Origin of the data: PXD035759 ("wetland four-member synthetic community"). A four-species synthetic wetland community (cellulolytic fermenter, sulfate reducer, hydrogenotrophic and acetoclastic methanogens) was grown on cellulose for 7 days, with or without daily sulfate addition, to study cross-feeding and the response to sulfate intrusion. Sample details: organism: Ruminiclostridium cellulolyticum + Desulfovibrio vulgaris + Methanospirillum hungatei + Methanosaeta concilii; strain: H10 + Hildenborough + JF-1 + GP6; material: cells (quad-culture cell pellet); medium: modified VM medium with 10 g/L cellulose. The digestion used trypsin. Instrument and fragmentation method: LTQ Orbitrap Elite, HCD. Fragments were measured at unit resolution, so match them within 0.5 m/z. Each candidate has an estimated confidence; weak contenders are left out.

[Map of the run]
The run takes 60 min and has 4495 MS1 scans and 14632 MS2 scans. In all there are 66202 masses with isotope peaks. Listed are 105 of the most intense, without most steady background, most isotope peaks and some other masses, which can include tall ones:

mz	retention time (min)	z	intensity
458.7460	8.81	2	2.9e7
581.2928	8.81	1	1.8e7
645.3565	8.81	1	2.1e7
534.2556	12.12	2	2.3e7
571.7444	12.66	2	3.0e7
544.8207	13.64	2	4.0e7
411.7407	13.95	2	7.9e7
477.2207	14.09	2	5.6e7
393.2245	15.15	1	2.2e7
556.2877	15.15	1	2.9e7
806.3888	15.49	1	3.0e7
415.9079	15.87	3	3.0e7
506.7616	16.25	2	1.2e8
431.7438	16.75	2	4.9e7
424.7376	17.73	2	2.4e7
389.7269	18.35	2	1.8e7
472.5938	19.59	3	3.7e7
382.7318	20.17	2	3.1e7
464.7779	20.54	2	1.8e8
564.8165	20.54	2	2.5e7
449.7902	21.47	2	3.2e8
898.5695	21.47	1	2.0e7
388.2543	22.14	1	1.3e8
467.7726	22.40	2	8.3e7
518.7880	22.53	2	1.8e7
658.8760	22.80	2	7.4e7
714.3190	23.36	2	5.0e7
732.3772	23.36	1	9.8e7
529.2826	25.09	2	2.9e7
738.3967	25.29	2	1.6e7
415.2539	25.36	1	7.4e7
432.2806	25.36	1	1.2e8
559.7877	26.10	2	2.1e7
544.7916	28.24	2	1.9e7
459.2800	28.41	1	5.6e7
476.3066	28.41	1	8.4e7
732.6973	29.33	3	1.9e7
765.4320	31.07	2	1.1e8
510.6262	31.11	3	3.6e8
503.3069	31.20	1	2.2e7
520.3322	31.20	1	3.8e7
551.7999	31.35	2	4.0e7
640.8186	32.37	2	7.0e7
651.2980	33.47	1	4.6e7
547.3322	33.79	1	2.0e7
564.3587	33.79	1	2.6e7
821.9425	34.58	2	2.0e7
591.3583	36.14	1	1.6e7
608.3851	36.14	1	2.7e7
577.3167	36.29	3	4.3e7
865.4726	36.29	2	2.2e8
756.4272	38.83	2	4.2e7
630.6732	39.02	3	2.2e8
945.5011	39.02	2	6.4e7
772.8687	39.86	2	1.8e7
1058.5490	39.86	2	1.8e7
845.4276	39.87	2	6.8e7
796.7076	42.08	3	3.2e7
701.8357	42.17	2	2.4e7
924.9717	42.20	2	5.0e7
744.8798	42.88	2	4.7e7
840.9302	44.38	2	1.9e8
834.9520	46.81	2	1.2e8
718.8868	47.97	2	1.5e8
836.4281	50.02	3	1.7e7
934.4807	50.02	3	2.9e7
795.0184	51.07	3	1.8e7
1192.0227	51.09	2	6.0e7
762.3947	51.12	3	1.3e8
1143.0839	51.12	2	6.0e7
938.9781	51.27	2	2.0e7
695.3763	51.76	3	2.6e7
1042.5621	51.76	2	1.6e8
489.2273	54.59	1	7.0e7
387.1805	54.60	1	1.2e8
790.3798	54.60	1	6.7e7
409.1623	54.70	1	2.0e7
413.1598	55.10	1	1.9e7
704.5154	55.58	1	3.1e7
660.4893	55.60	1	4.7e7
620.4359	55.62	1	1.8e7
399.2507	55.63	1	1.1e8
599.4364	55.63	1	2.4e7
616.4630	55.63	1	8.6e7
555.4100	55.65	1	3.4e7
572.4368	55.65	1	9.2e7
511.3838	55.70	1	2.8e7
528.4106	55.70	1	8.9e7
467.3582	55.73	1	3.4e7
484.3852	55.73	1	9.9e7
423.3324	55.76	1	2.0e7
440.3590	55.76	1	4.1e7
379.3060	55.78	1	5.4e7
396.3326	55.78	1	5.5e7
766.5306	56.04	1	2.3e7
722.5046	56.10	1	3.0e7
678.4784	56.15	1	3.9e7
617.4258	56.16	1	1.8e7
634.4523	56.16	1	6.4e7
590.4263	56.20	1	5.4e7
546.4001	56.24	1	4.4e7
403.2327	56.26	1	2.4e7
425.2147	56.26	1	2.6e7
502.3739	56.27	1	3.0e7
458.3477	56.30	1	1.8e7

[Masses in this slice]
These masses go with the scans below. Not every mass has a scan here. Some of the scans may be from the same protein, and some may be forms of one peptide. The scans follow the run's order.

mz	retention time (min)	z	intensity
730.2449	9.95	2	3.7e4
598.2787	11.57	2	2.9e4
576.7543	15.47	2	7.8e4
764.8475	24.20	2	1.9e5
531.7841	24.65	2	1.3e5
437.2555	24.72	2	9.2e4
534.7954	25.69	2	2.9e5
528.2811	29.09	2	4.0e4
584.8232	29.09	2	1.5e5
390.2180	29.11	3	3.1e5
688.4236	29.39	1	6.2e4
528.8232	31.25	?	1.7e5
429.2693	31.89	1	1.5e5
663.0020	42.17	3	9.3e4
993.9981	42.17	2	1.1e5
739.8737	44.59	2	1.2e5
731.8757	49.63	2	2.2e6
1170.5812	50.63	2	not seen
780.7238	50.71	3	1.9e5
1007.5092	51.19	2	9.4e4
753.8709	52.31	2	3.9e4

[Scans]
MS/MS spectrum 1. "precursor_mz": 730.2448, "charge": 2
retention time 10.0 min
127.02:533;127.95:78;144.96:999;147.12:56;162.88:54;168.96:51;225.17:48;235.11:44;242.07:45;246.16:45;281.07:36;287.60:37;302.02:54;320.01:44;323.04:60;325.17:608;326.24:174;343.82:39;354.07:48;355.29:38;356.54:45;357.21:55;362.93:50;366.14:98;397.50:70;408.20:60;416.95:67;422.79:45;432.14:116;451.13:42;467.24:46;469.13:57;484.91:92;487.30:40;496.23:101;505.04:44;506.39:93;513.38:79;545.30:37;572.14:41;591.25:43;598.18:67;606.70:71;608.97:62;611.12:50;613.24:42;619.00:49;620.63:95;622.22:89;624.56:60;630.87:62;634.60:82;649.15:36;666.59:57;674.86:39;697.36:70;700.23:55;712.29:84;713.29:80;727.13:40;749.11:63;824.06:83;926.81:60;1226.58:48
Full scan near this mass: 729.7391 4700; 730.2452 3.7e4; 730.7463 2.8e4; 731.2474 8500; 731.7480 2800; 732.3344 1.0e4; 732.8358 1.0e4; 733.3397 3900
Sequences that fit: no confident match

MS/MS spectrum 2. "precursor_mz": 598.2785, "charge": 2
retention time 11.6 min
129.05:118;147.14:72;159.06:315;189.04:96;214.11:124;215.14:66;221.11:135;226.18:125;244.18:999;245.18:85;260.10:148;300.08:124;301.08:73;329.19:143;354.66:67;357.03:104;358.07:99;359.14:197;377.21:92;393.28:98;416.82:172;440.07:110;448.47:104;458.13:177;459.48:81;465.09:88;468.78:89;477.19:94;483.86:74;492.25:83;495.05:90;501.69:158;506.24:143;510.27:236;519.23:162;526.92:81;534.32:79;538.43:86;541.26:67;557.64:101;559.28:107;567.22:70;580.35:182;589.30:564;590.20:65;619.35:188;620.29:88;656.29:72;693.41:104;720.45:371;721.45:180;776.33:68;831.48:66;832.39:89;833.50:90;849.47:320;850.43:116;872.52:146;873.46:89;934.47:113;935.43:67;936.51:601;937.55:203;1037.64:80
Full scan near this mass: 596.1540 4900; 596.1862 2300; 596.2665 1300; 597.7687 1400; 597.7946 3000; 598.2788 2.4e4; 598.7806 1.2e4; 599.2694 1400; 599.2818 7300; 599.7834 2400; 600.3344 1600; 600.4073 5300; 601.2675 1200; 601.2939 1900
Sequences that fit:
  TGTSETIM[Oxidation]DPK 99%
Annotated peaks: 147.14 [y_1+], 244.18 [y_2+], 359.14 [y_3+], 506.24 [y_4+], 619.35 [y_5+], 720.45 [y_6+], 849.47 [y_7+], 936.51 [y_8+], 468.78 [y_8++], 1037.64 [y_9+], 519.23 [y_9++], 159.06 [b_2+], 260.10 [b_3+], 129.05 [y_1-H2O+], 226.18 [y_2-H2O+], 831.48 [y_7-H2O+], 832.39 [y_7-NH3+], 329.19 [b_4-H2O+], 458.13 [b_5-H2O+], 559.28 [b_6-H2O+], 934.47 [b_9-H2O+], 589.30 [precursor-H2O++], 620.29 [y_5+ isotope], 721.45 [y_6+ isotope], 850.43 [y_7+ isotope], 935.43 [b_9-H2O+ isotope], 937.55 [y_8+ isotope]

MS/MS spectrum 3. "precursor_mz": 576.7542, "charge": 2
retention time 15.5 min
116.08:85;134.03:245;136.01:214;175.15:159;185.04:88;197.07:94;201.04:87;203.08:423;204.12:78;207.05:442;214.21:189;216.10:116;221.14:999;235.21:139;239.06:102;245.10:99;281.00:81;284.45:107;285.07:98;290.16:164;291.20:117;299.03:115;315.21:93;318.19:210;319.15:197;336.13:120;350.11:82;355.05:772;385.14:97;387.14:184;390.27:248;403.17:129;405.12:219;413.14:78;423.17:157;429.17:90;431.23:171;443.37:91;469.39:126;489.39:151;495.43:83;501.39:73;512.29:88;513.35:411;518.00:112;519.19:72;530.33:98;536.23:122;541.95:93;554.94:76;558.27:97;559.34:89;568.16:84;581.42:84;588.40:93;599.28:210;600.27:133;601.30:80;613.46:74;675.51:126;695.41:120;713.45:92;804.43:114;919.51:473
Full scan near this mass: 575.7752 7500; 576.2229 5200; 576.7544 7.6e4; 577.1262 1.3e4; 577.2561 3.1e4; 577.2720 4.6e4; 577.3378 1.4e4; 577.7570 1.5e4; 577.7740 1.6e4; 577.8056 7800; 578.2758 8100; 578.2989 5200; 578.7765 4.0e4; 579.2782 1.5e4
Sequences that fit:
  VNTNTSLSDSD 99%
Annotated peaks: 134.03 [y_1+], 221.14 [y_2+], 336.13 [y_3+], 423.17 [y_4+], 536.23 [y_5+], 214.21 [b_2+], 315.21 [b_3+], 429.17 [b_4+], 530.33 [b_5+], 116.08 [y_1-H2O+], 405.12 [y_4-H2O+], 197.07 [b_2-NH3+], 512.29 [b_5-H2O+], 513.35 [b_5-NH3+], 599.28 [b_6-H2O+], 713.45 [b_7-NH3+]

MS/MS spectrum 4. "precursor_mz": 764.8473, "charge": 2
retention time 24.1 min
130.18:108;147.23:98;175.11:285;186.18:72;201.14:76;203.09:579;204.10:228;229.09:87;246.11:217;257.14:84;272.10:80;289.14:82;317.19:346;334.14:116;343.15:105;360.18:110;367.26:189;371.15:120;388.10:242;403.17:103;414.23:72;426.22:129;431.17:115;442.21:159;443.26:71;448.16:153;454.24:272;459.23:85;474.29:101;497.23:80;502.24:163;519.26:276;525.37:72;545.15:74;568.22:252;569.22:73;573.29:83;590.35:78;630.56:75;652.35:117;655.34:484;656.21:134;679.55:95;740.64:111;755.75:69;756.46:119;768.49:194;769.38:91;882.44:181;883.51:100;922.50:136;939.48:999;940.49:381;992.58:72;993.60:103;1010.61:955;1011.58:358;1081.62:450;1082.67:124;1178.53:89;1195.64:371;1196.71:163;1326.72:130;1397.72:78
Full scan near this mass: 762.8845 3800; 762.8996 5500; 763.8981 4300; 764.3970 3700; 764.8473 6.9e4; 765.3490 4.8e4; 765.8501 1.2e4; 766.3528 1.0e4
Sequences that fit:
  MAMNAAGNLSNSYGK 99%
Annotated peaks: 147.23 [y_1+], 367.26 [y_3+], 454.24 [y_4+], 568.22 [y_5+], 655.34 [y_6+], 768.49 [y_7+], 882.44 [y_8+], 442.21 [y_8++], 939.48 [y_9+], 1010.61 [y_10+], 1081.62 [y_11+], 1195.64 [y_12+], 1326.72 [y_13+], 1397.72 [y_14+], 203.09 [b_2+], 334.14 [b_3+], 448.16 [b_4+], 519.26 [b_5+], 590.35 [b_6+], 130.18 [y_1-NH3+], 186.18 [y_2-H2O+], 922.50 [y_9-NH3+], 992.58 [y_10-H2O+], 1178.53 [y_12-NH3+], 431.17 [b_4-NH3+], 502.24 [b_5-NH3+], 573.29 [b_6-NH3+], 175.11 [a_2+], 755.75 [precursor-H2O++], 569.22 [y_5+ isotope], 656.21 [y_6+ isotope], 769.38 [y_7+ isotope], 883.51 [y_8+ isotope], 940.49 [y_9+ isotope], 1011.58 [y_10+ isotope], 1082.67 [y_11+ isotope], 1196.71 [y_12+ isotope]

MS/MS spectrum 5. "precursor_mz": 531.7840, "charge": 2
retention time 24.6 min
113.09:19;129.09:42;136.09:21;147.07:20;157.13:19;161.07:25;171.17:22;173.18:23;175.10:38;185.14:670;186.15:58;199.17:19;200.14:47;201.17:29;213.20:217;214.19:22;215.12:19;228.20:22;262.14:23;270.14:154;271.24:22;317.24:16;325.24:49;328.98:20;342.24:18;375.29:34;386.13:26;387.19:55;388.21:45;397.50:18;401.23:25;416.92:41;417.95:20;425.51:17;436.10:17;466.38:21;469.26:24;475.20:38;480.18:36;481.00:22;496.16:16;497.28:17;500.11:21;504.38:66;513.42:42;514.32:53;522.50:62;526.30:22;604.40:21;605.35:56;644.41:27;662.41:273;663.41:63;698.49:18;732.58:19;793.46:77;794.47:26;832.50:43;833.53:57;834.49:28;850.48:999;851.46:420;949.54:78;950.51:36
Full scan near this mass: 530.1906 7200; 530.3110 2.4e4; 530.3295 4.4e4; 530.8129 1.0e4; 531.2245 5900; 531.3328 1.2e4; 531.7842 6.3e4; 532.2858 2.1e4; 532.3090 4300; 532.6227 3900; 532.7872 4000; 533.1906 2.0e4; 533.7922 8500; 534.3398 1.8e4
Sequences that fit:
  LVGMGTELSR 99%
Annotated peaks: 175.10 [y_1+], 262.14 [y_2+], 375.29 [y_3+], 504.38 [y_4+], 605.35 [y_5+], 662.41 [y_6+], 793.46 [y_7+], 850.48 [y_8+], 949.54 [y_9+], 213.20 [b_2+], 270.14 [b_3+], 401.23 [b_4+], 644.41 [y_6-H2O+], 832.50 [y_8-H2O+], 833.53 [y_8-NH3+], 185.14 [a_2+], 663.41 [y_6+ isotope], 794.47 [y_7+ isotope], 834.49 [y_8-NH3+ isotope], 851.46 [y_8+ isotope], 950.51 [y_9+ isotope]

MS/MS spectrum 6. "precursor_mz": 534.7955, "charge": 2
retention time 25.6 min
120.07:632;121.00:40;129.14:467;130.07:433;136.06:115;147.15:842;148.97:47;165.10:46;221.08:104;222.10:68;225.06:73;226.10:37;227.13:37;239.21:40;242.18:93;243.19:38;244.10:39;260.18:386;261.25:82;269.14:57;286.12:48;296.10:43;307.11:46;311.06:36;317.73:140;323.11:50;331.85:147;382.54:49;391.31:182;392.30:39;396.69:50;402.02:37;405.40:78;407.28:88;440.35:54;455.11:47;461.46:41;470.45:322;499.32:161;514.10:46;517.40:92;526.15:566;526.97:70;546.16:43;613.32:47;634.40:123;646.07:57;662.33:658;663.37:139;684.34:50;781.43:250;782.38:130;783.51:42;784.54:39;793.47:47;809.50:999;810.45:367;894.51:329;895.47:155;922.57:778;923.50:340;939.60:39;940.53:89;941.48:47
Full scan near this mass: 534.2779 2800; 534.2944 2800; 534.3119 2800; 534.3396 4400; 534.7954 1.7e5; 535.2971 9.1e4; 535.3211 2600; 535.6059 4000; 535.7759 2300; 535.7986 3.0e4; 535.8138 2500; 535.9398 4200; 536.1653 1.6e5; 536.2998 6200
Sequences that fit:
  ERVNYFLK 99%
Annotated peaks: 147.15 [y_1+], 260.18 [y_2+], 407.28 [y_3+], 684.34 [y_5+], 939.60 [y_7+], 470.45 [y_7++], 286.12 [b_2+], 499.32 [b_4+], 662.33 [b_5+], 331.85 [b_5++], 809.50 [b_6+], 922.57 [b_7+], 129.14 [y_1-H2O+], 242.18 [y_2-H2O+], 269.14 [b_2-NH3+], 634.40 [a_5+], 781.43 [a_6+], 526.15 [precursor-H2O++], 120.07 [F immonium], 136.06 [Y immonium], 663.37 [b_5+ isotope], 810.45 [b_6+ isotope], 923.50 [b_7+ isotope]

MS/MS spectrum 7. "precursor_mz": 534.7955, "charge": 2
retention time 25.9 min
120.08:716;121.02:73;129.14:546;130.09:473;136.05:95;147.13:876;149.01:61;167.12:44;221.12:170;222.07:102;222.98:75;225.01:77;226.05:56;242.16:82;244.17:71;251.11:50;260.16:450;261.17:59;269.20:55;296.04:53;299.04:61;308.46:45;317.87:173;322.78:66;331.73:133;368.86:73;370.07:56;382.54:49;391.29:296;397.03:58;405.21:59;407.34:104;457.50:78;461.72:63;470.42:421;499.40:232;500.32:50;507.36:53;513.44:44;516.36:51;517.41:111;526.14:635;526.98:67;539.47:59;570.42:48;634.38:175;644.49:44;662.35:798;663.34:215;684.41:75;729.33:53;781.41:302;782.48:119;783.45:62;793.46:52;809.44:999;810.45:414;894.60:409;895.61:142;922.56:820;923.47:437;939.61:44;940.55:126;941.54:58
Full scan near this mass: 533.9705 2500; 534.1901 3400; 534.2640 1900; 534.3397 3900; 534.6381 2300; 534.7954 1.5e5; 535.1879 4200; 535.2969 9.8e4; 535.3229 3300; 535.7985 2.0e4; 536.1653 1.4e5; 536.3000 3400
Same precursor as scan 6 and at about the same time. Recurring here: scan 6's b_6+, b_7+, y_1+, y_2+, y_3+, y_5+, y_7+ and y_7++.
Sequences that fit:
  ERVNYFLK 99%
Annotated peaks: 147.13 [y_1+], 260.16 [y_2+], 407.34 [y_3+], 570.42 [y_4+], 684.41 [y_5+], 939.61 [y_7+], 470.42 [y_7++], 499.40 [b_4+], 662.35 [b_5+], 331.73 [b_5++], 809.44 [b_6+], 922.56 [b_7+], 129.14 [y_1-H2O+], 242.16 [y_2-H2O+], 269.20 [b_2-NH3+], 634.38 [a_5+], 526.14 [precursor-H2O++], 120.08 [F immonium], 136.05 [Y immonium], 500.32 [b_4+ isotope], 663.34 [b_5+ isotope], 810.45 [b_6+ isotope], 923.47 [b_7+ isotope]

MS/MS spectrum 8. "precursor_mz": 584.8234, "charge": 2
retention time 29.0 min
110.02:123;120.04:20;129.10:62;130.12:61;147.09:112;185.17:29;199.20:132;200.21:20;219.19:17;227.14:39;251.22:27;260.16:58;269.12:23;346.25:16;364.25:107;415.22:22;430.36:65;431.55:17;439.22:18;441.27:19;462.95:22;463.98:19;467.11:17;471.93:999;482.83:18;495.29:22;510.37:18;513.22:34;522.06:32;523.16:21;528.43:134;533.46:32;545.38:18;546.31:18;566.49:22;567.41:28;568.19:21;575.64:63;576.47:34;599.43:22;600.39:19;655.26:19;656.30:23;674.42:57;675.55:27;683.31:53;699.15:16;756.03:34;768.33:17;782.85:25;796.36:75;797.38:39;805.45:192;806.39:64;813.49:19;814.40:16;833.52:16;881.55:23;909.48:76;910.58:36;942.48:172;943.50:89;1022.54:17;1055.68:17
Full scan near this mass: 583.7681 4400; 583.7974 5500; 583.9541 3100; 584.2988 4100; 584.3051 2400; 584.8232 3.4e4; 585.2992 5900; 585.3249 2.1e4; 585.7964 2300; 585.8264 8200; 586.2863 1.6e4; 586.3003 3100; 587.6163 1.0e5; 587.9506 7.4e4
Sequences that fit:
  IIHMEDGLIK 99%
Annotated peaks: 147.09 [y_1+], 260.16 [y_2+], 430.36 [y_4+], 674.42 [y_6+], 805.45 [y_7+], 942.48 [y_8+], 471.93 [y_8++], 528.43 [y_9++], 227.14 [b_2+], 364.25 [b_3+], 495.29 [b_4+], 796.36 [b_7+], 909.48 [b_8+], 1022.54 [b_9+], 129.10 [y_1-H2O+], 656.30 [y_6-H2O+], 199.20 [a_2+], 881.55 [a_8+], 110.02 [H immonium], 431.55 [y_4+ isotope], 675.55 [y_6+ isotope], 797.38 [b_7+ isotope], 806.39 [y_7+ isotope], 910.58 [b_8+ isotope], 943.50 [y_8+ isotope]

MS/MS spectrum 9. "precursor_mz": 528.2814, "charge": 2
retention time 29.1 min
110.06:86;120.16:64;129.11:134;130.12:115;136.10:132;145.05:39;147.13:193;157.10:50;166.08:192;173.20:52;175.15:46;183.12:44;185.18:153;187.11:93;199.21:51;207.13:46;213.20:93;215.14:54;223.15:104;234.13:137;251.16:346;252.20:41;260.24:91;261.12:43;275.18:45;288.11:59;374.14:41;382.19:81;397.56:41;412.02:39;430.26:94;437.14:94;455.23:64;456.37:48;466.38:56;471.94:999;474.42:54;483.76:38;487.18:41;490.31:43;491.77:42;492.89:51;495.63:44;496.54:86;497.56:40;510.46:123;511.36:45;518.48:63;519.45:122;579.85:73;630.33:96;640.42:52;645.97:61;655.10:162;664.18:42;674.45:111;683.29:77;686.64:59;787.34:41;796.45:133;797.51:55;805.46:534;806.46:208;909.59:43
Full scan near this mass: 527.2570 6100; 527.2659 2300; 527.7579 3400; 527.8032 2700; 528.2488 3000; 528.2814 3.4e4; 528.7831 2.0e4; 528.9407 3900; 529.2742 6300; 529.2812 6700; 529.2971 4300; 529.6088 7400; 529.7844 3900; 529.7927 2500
Against scan 8, this peptide measures about 113.08 Da lighter. The two peak together, so the shorter may have broken off the longer in the ion source. Recurring here: that scan's y_1+, y_2+, y_4+, y_6+, y_7+ and y_8++. Moved by the same mass: scan 8's b_3+ to 251.16 (b_2+ here), b_4+ to 382.19 (b_3+ here), b_7+ to 683.29 (b_6+ here), b_8+ to 796.45 (b_7+ here), b_9+ to 909.59 (b_8+ here).
Sequences that fit:
  IHMEDGLIK 99%
Annotated peaks: 147.13 [y_1+], 260.24 [y_2+], 430.26 [y_4+], 674.45 [y_6+], 805.46 [y_7+], 471.94 [y_8++], 251.16 [b_2+], 382.19 [b_3+], 683.29 [b_6+], 796.45 [b_7+], 909.59 [b_8+], 129.11 [y_1-H2O+], 234.13 [b_2-NH3+], 223.15 [a_2+], 519.45 [precursor-H2O++], 110.06 [H immonium], 797.51 [b_7+ isotope], 806.46 [y_7+ isotope]

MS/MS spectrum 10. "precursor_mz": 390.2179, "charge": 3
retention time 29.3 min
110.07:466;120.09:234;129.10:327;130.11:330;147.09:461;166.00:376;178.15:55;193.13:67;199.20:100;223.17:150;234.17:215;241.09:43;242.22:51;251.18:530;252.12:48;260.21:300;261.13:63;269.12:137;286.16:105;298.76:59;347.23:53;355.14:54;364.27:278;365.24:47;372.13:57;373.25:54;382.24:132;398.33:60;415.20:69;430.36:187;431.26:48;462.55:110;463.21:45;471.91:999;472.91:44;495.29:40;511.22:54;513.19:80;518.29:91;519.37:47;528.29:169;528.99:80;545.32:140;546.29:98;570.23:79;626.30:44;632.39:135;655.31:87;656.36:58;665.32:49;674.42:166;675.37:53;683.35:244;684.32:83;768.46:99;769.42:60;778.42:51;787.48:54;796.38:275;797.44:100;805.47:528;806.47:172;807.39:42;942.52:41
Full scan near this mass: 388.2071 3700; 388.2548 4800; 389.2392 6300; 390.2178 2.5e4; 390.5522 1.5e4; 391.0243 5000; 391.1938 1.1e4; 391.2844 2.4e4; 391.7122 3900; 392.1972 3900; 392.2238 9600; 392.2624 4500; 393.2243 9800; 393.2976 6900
Same neutral mass as scan 8, at another charge and at about the same time. The peaks in common include scan 8's b_7+, y_1+, y_2+, y_4+, y_6+, y_7+, y_8+ and y_8++.
Sequences that fit:
  IIHMEDGLIK 99%
Annotated peaks: 147.09 [y_1+], 260.21 [y_2+], 430.36 [y_4+], 545.32 [y_5+], 674.42 [y_6+], 805.47 [y_7+], 942.52 [y_8+], 471.91 [y_8++], 364.27 [b_3+], 495.29 [b_4+], 796.38 [b_7+], 129.10 [y_1-H2O+], 130.11 [y_1-NH3+], 242.22 [y_2-H2O+], 778.42 [b_7-H2O+], 199.20 [a_2+], 528.29 [y_9++ or y_5-NH3+], 110.07 [H immonium], 365.24 [b_3+ isotope], 431.26 [y_4+ isotope], 675.37 [y_6+ isotope], 797.44 [b_7+ isotope], 806.47 [y_7+ isotope]

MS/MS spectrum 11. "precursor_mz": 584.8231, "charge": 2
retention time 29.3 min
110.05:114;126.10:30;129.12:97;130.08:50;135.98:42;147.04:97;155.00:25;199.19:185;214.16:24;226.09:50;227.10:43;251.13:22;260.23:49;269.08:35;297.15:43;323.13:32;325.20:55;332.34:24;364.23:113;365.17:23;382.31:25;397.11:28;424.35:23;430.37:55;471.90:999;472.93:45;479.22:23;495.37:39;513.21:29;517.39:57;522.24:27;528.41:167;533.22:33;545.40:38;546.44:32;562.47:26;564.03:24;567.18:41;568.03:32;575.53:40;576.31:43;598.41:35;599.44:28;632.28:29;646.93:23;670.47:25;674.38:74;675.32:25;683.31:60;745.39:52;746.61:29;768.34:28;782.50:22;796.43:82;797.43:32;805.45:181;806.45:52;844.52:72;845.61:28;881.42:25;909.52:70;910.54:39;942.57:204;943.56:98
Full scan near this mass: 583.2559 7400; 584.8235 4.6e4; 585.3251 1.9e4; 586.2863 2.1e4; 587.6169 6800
Same neutral mass as scan 10, in a different charge state and at about the same time. The peaks in common include scan 10's y_1+, y_2+, y_4+, y_5+, y_6+, y_7+, y_8+ and y_8++.
Sequences that fit:
  IIHMEDGLIK 99%
Annotated peaks: 147.04 [y_1+], 260.23 [y_2+], 430.37 [y_4+], 545.40 [y_5+], 674.38 [y_6+], 805.45 [y_7+], 942.57 [y_8+], 471.90 [y_8++], 364.23 [b_3+], 495.37 [b_4+], 796.43 [b_7+], 909.52 [b_8+], 129.12 [y_1-H2O+], 199.19 [a_2+], 528.41 [y_9++ or y_5-NH3+], 110.05 [H immonium], 365.17 [b_3+ isotope], 675.32 [y_6+ isotope], 797.43 [b_7+ isotope], 806.45 [y_7+ isotope], 910.54 [b_8+ isotope], 943.56 [y_8+ isotope]

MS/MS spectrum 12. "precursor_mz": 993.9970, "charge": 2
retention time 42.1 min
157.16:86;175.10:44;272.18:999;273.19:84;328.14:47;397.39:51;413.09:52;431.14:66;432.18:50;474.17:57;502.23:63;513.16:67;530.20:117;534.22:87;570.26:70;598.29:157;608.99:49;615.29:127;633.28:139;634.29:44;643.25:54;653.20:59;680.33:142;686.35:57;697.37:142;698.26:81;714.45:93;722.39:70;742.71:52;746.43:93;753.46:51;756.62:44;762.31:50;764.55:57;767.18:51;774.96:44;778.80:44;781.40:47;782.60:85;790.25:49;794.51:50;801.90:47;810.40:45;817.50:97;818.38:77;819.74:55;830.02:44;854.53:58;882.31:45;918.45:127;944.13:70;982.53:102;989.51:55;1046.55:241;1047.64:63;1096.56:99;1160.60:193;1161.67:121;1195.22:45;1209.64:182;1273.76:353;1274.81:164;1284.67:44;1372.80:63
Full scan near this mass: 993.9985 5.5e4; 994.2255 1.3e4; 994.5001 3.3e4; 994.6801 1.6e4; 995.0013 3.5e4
Sequences that fit:
  AISDNNVLNGATAIVM[Oxidation]DPR 99%
Annotated peaks: 175.10 [y_1+], 534.22 [y_4+], 633.28 [y_5+], 746.43 [y_6+], 817.50 [y_7+], 918.45 [y_8+], 989.51 [y_9+], 1046.55 [y_10+], 1160.60 [y_11+], 1273.76 [y_12+], 1372.80 [y_13+], 615.29 [b_6+], 714.45 [b_7+], 598.29 [b_6-NH3+], 697.37 [b_7-NH3+], 810.40 [b_8-NH3+], 686.35 [a_7+], 157.16 [a_2+ or y_1-H2O+], 272.18 [y_2+ or b_3+], 634.29 [y_5+ isotope], 698.26 [b_7-NH3+ isotope], 1047.64 [y_10+ isotope], 1161.67 [y_11+ isotope], 1274.81 [y_12+ isotope]

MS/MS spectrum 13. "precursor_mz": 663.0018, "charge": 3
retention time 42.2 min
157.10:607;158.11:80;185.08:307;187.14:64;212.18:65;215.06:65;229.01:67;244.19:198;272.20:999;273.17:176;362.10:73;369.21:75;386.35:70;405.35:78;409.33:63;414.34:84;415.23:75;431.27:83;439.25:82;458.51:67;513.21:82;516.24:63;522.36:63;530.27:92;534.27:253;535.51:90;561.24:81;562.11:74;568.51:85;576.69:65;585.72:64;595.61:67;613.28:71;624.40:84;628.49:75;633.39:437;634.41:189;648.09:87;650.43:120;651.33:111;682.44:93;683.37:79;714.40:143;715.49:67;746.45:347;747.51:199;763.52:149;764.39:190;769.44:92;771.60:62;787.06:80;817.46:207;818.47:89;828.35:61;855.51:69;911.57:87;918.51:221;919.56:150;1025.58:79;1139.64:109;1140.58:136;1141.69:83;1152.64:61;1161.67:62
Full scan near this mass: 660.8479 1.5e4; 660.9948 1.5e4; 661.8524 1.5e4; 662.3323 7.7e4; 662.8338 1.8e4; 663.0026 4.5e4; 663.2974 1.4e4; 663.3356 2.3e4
The same neutral mass as scan 12, at another charge and at about the same time. The peaks in common include that scan's b_7+, y_4+, y_5+, y_6+, y_7+ and y_8+.
Sequences that fit:
  AISDNNVLNGATAIVM[Oxidation]DPR 90%
Annotated peaks: 534.27 [y_4+], 633.39 [y_5+], 746.45 [y_6+], 817.46 [y_7+], 409.33 [y_7++], 918.51 [y_8+], 185.08 [b_2+], 714.40 [b_7+], 414.34 [b_8++], 516.24 [y_4-H2O+], 628.49 [y_12-H2O++], 1152.64 [b_12-H2O+], 244.19 [a_3+], 157.10 [y_1-H2O+ or a_2+], 272.20 [y_2+ or b_3+], 634.41 [y_5+ isotope], 715.49 [b_7+ isotope], 747.51 [y_6+ isotope], 818.47 [y_7+ isotope], 919.56 [y_8+ isotope]

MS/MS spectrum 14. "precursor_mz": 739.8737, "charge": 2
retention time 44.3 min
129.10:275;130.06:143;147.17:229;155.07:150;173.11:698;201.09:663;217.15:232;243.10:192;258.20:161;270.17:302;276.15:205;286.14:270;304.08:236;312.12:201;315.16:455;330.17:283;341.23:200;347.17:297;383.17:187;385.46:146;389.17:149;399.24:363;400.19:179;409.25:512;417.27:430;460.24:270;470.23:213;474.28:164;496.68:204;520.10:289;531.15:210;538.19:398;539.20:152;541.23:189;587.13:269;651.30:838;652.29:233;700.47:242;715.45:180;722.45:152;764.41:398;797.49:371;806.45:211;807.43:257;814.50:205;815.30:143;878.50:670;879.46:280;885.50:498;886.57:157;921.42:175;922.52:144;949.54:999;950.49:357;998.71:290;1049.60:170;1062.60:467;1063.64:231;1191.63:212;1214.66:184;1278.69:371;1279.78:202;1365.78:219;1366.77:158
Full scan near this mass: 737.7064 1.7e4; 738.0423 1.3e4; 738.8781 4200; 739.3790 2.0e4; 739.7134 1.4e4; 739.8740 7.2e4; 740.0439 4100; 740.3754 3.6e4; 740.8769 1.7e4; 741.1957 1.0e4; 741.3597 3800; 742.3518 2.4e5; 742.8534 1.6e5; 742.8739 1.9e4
Sequences that fit:
  ISSELANILEM[Oxidation]DK 99%
Annotated peaks: 147.17 [y_1+], 409.25 [y_3+], 538.19 [y_4+], 651.30 [y_5+], 764.41 [y_6+], 878.50 [y_7+], 949.54 [y_8+], 1062.60 [y_9+], 1191.63 [y_10+], 1278.69 [y_11+], 1365.78 [y_12+], 201.09 [b_2+], 417.27 [b_4+], 715.45 [b_7+], 129.10 [y_1-H2O+], 270.17 [b_3-H2O+], 399.24 [b_4-H2O+], 173.11 [a_2+], 389.17 [a_4+], 539.20 [y_4+ isotope], 652.29 [y_5+ isotope], 879.46 [y_7+ isotope], 950.49 [y_8+ isotope], 1063.64 [y_9+ isotope], 1279.78 [y_11+ isotope], 1366.77 [y_12+ isotope]

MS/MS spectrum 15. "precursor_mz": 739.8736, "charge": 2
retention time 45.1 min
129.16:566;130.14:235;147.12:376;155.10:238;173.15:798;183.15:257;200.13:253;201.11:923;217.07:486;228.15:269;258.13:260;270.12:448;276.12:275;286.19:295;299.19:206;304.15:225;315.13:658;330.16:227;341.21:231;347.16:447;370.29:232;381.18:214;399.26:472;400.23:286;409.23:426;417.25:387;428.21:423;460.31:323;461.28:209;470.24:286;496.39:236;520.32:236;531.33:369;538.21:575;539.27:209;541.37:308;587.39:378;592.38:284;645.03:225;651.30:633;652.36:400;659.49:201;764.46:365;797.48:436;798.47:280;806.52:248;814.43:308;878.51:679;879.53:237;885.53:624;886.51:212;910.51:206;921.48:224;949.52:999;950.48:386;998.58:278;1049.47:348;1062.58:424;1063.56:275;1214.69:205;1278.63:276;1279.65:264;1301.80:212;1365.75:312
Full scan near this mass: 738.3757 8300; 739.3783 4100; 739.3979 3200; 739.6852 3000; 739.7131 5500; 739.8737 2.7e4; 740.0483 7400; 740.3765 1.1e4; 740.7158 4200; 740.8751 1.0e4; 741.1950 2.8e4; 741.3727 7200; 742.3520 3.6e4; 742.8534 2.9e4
The same precursor as scan 14. The peaks in common include that scan's y_4+, y_5+, y_6+, y_7+, y_8+, y_9+, y_11+ and y_12+.
Sequences that fit:
  ISSELANILEM[Oxidation]DK 99%
Annotated peaks: 147.12 [y_1+], 409.23 [y_3+], 538.21 [y_4+], 651.30 [y_5+], 764.46 [y_6+], 878.51 [y_7+], 949.52 [y_8+], 1062.58 [y_9+], 1278.63 [y_11+], 1365.75 [y_12+], 201.11 [b_2+], 417.25 [b_4+], 129.16 [y_1-H2O+], 520.32 [y_4-H2O+], 183.15 [b_2-H2O+], 270.12 [b_3-H2O+], 399.26 [b_4-H2O+], 173.15 [a_2+], 539.27 [y_4+ isotope], 879.53 [y_7+ isotope], 950.48 [y_8+ isotope], 1063.56 [y_9+ isotope], 1279.65 [y_11+ isotope]

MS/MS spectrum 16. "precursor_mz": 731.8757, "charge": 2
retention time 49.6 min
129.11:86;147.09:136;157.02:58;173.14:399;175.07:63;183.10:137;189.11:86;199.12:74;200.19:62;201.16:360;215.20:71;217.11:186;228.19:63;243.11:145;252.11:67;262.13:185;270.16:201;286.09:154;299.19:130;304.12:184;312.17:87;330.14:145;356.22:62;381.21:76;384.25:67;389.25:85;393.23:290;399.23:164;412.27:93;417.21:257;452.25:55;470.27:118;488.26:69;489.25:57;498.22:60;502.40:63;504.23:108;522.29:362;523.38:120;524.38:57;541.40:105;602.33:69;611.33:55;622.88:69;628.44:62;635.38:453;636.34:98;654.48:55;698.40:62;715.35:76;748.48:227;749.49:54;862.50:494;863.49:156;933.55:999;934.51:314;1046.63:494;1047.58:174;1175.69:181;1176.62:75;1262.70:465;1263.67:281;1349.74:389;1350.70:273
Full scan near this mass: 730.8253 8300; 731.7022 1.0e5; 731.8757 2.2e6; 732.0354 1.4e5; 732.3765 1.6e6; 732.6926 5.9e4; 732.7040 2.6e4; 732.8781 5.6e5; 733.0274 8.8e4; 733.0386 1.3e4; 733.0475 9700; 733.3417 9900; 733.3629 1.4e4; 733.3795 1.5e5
Relative to scan 15, the neutral mass is about 16.00 Da lighter. Shared peaks include scan 15's b_2+, b_4+ and y_1+. Moved by the same mass: that scan's y_3+ to 393.23, y_4+ to 522.29, y_5+ to 635.38, y_6+ to 748.48, y_7+ to 862.50.
Sequences that fit:
  ISSELANILEMDK 99%
Annotated peaks: 147.09 [y_1+], 262.13 [y_2+], 393.23 [y_3+], 522.29 [y_4+], 635.38 [y_5+], 748.48 [y_6+], 862.50 [y_7+], 933.55 [y_8+], 1046.63 [y_9+], 1175.69 [y_10+], 1262.70 [y_11+], 1349.74 [y_12+], 201.16 [b_2+], 417.21 [b_4+], 715.35 [b_7+], 129.11 [y_1-H2O+], 504.23 [y_4-H2O+], 622.88 [y_11-H2O++], 183.10 [b_2-H2O+], 270.16 [b_3-H2O+], 399.23 [b_4-H2O+], 698.40 [b_7-NH3+], 173.14 [a_2+], 389.25 [a_4+], 502.40 [a_5+], 523.38 [y_4+ isotope], 636.34 [y_5+ isotope], 749.49 [y_6+ isotope], 863.49 [y_7+ isotope], 934.51 [y_8+ isotope], 1047.58 [y_9+ isotope], 1176.62 [y_10+ isotope], 1263.67 [y_11+ isotope], 1350.70 [y_12+ isotope]

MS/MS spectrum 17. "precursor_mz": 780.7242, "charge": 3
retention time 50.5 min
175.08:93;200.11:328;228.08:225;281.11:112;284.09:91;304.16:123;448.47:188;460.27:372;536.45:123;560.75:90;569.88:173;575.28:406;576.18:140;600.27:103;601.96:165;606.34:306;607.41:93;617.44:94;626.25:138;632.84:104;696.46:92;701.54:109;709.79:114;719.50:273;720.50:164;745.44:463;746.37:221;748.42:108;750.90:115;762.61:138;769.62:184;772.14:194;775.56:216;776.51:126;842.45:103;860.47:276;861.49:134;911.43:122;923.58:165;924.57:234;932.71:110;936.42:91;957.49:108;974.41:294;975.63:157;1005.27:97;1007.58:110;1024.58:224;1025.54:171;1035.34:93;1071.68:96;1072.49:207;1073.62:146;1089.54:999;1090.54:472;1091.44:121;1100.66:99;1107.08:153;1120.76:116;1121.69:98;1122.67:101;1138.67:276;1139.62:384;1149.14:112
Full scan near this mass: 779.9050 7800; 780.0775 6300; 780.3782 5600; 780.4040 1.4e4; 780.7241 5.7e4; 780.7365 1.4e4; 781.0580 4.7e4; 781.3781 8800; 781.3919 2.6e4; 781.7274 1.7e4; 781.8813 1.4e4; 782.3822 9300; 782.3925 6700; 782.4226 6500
Sequences that fit:
  NLAAHVIGFTNIDNDGLDGVER 99%
Annotated peaks: 175.08 [y_1+], 304.16 [y_2+], 460.27 [y_4+], 575.28 [y_5+], 745.44 [y_7+], 860.47 [y_8+], 974.41 [y_9+], 1089.54 [y_10+], 601.96 [y_11++], 228.08 [b_2+], 606.34 [b_6+], 719.50 [b_7+], 923.58 [b_9+], 1024.58 [b_10+], 1138.67 [b_11+], 569.88 [b_11++], 842.45 [y_8-H2O+], 957.49 [y_9-NH3+], 1072.49 [y_10-NH3+], 1007.58 [b_10-NH3+], 617.44 [b_12-H2O++], 200.11 [a_2+], 576.18 [y_5+ isotope], 607.41 [b_6+ isotope], 720.50 [b_7+ isotope], 746.37 [y_7+ isotope], 861.49 [y_8+ isotope], 1025.54 [b_10+ isotope], 1073.62 [y_10-NH3+ isotope], 1090.54 [y_10+ isotope]

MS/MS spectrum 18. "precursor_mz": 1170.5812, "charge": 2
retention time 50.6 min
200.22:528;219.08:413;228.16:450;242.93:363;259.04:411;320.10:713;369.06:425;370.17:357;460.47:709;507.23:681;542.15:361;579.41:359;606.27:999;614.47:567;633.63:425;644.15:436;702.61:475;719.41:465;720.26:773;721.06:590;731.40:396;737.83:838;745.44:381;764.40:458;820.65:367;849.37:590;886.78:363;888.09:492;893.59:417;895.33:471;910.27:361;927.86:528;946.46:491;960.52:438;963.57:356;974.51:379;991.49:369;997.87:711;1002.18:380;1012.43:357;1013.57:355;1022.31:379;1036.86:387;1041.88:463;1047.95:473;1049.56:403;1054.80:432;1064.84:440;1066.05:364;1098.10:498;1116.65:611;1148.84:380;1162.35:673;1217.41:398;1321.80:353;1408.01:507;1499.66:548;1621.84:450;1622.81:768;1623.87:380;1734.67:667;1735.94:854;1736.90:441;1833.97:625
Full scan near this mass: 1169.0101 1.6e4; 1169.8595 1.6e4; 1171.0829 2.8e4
The same neutral mass as scan 17, in a different charge state and at about the same time. Recurring here: scan 17's b_2+, b_6+, b_7+, y_7+ and y_9+.
Sequences that fit:
  NLAAHVIGFTNIDNDGLDGVER 90%
Annotated peaks: 745.44 [y_7+], 974.51 [y_9+], 1621.84 [y_15+], 1734.67 [y_16+], 1833.97 [y_17+], 228.16 [b_2+], 507.23 [b_5+], 606.27 [b_6+], 719.41 [b_7+], 200.22 [a_2+]

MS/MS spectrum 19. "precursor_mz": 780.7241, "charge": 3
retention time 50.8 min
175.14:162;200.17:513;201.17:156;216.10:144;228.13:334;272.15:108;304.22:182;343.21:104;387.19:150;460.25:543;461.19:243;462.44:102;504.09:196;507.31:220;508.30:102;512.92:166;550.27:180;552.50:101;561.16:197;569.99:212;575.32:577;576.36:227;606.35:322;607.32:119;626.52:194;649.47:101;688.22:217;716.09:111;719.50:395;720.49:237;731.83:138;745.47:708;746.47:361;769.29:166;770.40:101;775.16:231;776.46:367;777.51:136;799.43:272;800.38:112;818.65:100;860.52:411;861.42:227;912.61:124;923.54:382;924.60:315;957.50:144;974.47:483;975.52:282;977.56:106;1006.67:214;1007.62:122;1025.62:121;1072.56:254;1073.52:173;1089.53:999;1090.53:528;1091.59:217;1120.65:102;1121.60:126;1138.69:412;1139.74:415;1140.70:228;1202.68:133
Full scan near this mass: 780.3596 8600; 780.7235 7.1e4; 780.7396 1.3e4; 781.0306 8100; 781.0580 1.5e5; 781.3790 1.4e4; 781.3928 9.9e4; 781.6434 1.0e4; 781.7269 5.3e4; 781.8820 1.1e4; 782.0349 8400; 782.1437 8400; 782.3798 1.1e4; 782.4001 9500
The same precursor as scan 17 and at about the same time. Shared peaks include that scan's y_1+, y_2+, y_4+, y_5+, y_7+, y_8+, y_9+ and y_10+.
Sequences that fit:
  NLAAHVIGFTNIDNDGLDGVER 99%
Annotated peaks: 175.14 [y_1+], 304.22 [y_2+], 460.25 [y_4+], 575.32 [y_5+], 745.47 [y_7+], 860.52 [y_8+], 974.47 [y_9+], 1089.53 [y_10+], 1202.68 [y_11+], 228.13 [b_2+], 507.31 [b_5+], 606.35 [b_6+], 719.50 [b_7+], 776.46 [b_8+], 923.54 [b_9+], 512.92 [b_10++], 1138.69 [b_11+], 569.99 [b_11++], 626.52 [b_12++], 957.50 [y_9-NH3+], 1006.67 [b_10-H2O+], 1120.65 [b_11-H2O+], 200.17 [a_2+], 508.30 [b_5+ isotope], 576.36 [y_5+ isotope], 607.32 [b_6+ isotope], 720.49 [b_7+ isotope], 746.47 [y_7+ isotope], 777.51 [b_8+ isotope], 861.42 [y_8+ isotope], 975.52 [y_9+ isotope], 1090.53 [y_10+ isotope]

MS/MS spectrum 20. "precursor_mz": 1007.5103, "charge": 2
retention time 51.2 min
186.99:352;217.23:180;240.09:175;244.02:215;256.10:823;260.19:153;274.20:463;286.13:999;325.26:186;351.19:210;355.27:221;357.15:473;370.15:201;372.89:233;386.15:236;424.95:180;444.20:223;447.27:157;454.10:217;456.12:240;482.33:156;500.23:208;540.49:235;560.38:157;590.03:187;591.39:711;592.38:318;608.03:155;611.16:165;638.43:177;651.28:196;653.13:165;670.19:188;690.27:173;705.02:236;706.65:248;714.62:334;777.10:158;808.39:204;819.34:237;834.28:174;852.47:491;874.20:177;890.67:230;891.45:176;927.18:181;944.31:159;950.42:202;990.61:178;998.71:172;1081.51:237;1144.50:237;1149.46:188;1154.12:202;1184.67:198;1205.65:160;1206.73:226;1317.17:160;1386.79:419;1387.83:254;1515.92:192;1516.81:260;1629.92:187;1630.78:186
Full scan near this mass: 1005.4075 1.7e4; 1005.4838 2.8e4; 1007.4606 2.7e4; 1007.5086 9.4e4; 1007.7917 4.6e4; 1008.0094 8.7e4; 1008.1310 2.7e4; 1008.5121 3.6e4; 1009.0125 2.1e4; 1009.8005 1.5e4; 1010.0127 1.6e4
Sequences that fit: no peptide assigned

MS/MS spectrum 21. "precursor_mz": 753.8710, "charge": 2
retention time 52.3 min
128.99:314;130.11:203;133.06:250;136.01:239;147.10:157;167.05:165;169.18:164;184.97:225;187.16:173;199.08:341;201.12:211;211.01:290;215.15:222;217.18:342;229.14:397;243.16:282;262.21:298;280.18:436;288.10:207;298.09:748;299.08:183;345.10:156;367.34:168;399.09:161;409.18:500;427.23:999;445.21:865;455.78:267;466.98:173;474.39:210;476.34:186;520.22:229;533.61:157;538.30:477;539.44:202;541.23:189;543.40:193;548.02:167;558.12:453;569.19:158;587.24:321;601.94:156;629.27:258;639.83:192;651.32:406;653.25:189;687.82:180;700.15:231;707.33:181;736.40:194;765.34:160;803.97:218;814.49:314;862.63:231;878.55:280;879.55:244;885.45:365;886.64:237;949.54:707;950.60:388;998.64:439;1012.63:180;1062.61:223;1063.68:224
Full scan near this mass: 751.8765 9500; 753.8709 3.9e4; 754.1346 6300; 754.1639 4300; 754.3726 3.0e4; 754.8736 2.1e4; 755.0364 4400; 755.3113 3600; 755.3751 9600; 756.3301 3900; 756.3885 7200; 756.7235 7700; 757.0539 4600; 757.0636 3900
Against scan 14, this peptide measures about 27.99 Da heavier. Recurring here: scan 14's y_1+, y_3+, y_4+, y_5+, y_7+, y_8+ and y_9+. Shifted by that mass: scan 14's b_2+ to 229.14, b_4+ to 445.21.
Sequences that fit:
  [Formyl]-ISSELANILEM[Oxidation]DK 90%
Annotated peaks: 147.10 [y_1+], 262.21 [y_2+], 409.18 [y_3+], 538.30 [y_4+], 651.32 [y_5+], 878.55 [y_7+], 949.54 [y_8+], 1062.61 [y_9+], 639.83 [y_11++], 229.14 [b_2+], 445.21 [b_4+], 558.12 [b_5+], 629.27 [b_6+], 128.99 [y_1-H2O+], 520.22 [y_4-H2O+], 211.01 [b_2-H2O+], 298.09 [b_3-H2O+], 427.23 [b_4-H2O+], 201.12 [a_2+], 288.10 [a_3+], 539.44 [y_4+ isotope], 950.60 [y_8+ isotope]

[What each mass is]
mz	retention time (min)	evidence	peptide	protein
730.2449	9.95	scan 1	unassigned	-
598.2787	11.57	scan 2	TGTSETIM[Oxidation]DPK	Penicillin-binding protein transpeptidase (B8I6G8)
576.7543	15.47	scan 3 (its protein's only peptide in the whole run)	VNTNTSLSDSD	Cellulosome anchoring protein cohesin region (B8I269) (rests on one peptide)
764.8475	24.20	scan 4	MAMNAAGNLSNSYGK	Flagellin (Q729A8)
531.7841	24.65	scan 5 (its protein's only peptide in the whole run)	LVGMGTELSR	hflX (rests on one peptide)
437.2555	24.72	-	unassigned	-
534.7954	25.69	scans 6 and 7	ERVNYFLK	ABC transporter related (B8I8J4)
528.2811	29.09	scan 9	IHMEDGLIK	ABC transporter related (B8I8J4)
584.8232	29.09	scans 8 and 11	IIHMEDGLIK	ABC transporter related (B8I8J4)
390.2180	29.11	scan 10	IIHMEDGLIK	ABC transporter related (B8I8J4)
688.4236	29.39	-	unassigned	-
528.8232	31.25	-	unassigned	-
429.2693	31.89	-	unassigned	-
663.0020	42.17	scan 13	AISDNNVLNGATAIVM[Oxidation]DPR	Penicillin-binding protein transpeptidase (B8I6G8)
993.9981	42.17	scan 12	AISDNNVLNGATAIVM[Oxidation]DPR	Penicillin-binding protein transpeptidase (B8I6G8)
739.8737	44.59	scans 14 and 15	ISSELANILEM[Oxidation]DK	Penicillin-binding protein transpeptidase (B8I6G8)
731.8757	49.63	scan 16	ISSELANILEMDK	Penicillin-binding protein transpeptidase (B8I6G8)
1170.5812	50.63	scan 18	NLAAHVIGFTNIDNDGLDGVER	Penicillin-binding protein transpeptidase (B8I6G8)
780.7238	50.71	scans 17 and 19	NLAAHVIGFTNIDNDGLDGVER	Penicillin-binding protein transpeptidase (B8I6G8)
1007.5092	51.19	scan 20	unassigned	-
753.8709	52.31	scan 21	[Formyl]-ISSELANILEM[Oxidation]DK	Penicillin-binding protein transpeptidase (B8I6G8)

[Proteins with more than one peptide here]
- Scans 2, 12, 13, 14, 15, 16, 17, 18, 19 and 21: 4 peptides of Penicillin-binding protein transpeptidase (Ccel_0478, B8I6G8). These scans cover residues 96-108, 162-183, 242-260 and 517-527 of its 734 residues.
- Scans 6, 7, 8, 9, 10 and 11: 3 peptides of ABC transporter related (Ccel_0855, B8I8J4). These scans cover residues 123-130 and 214-223 of its 228 residues.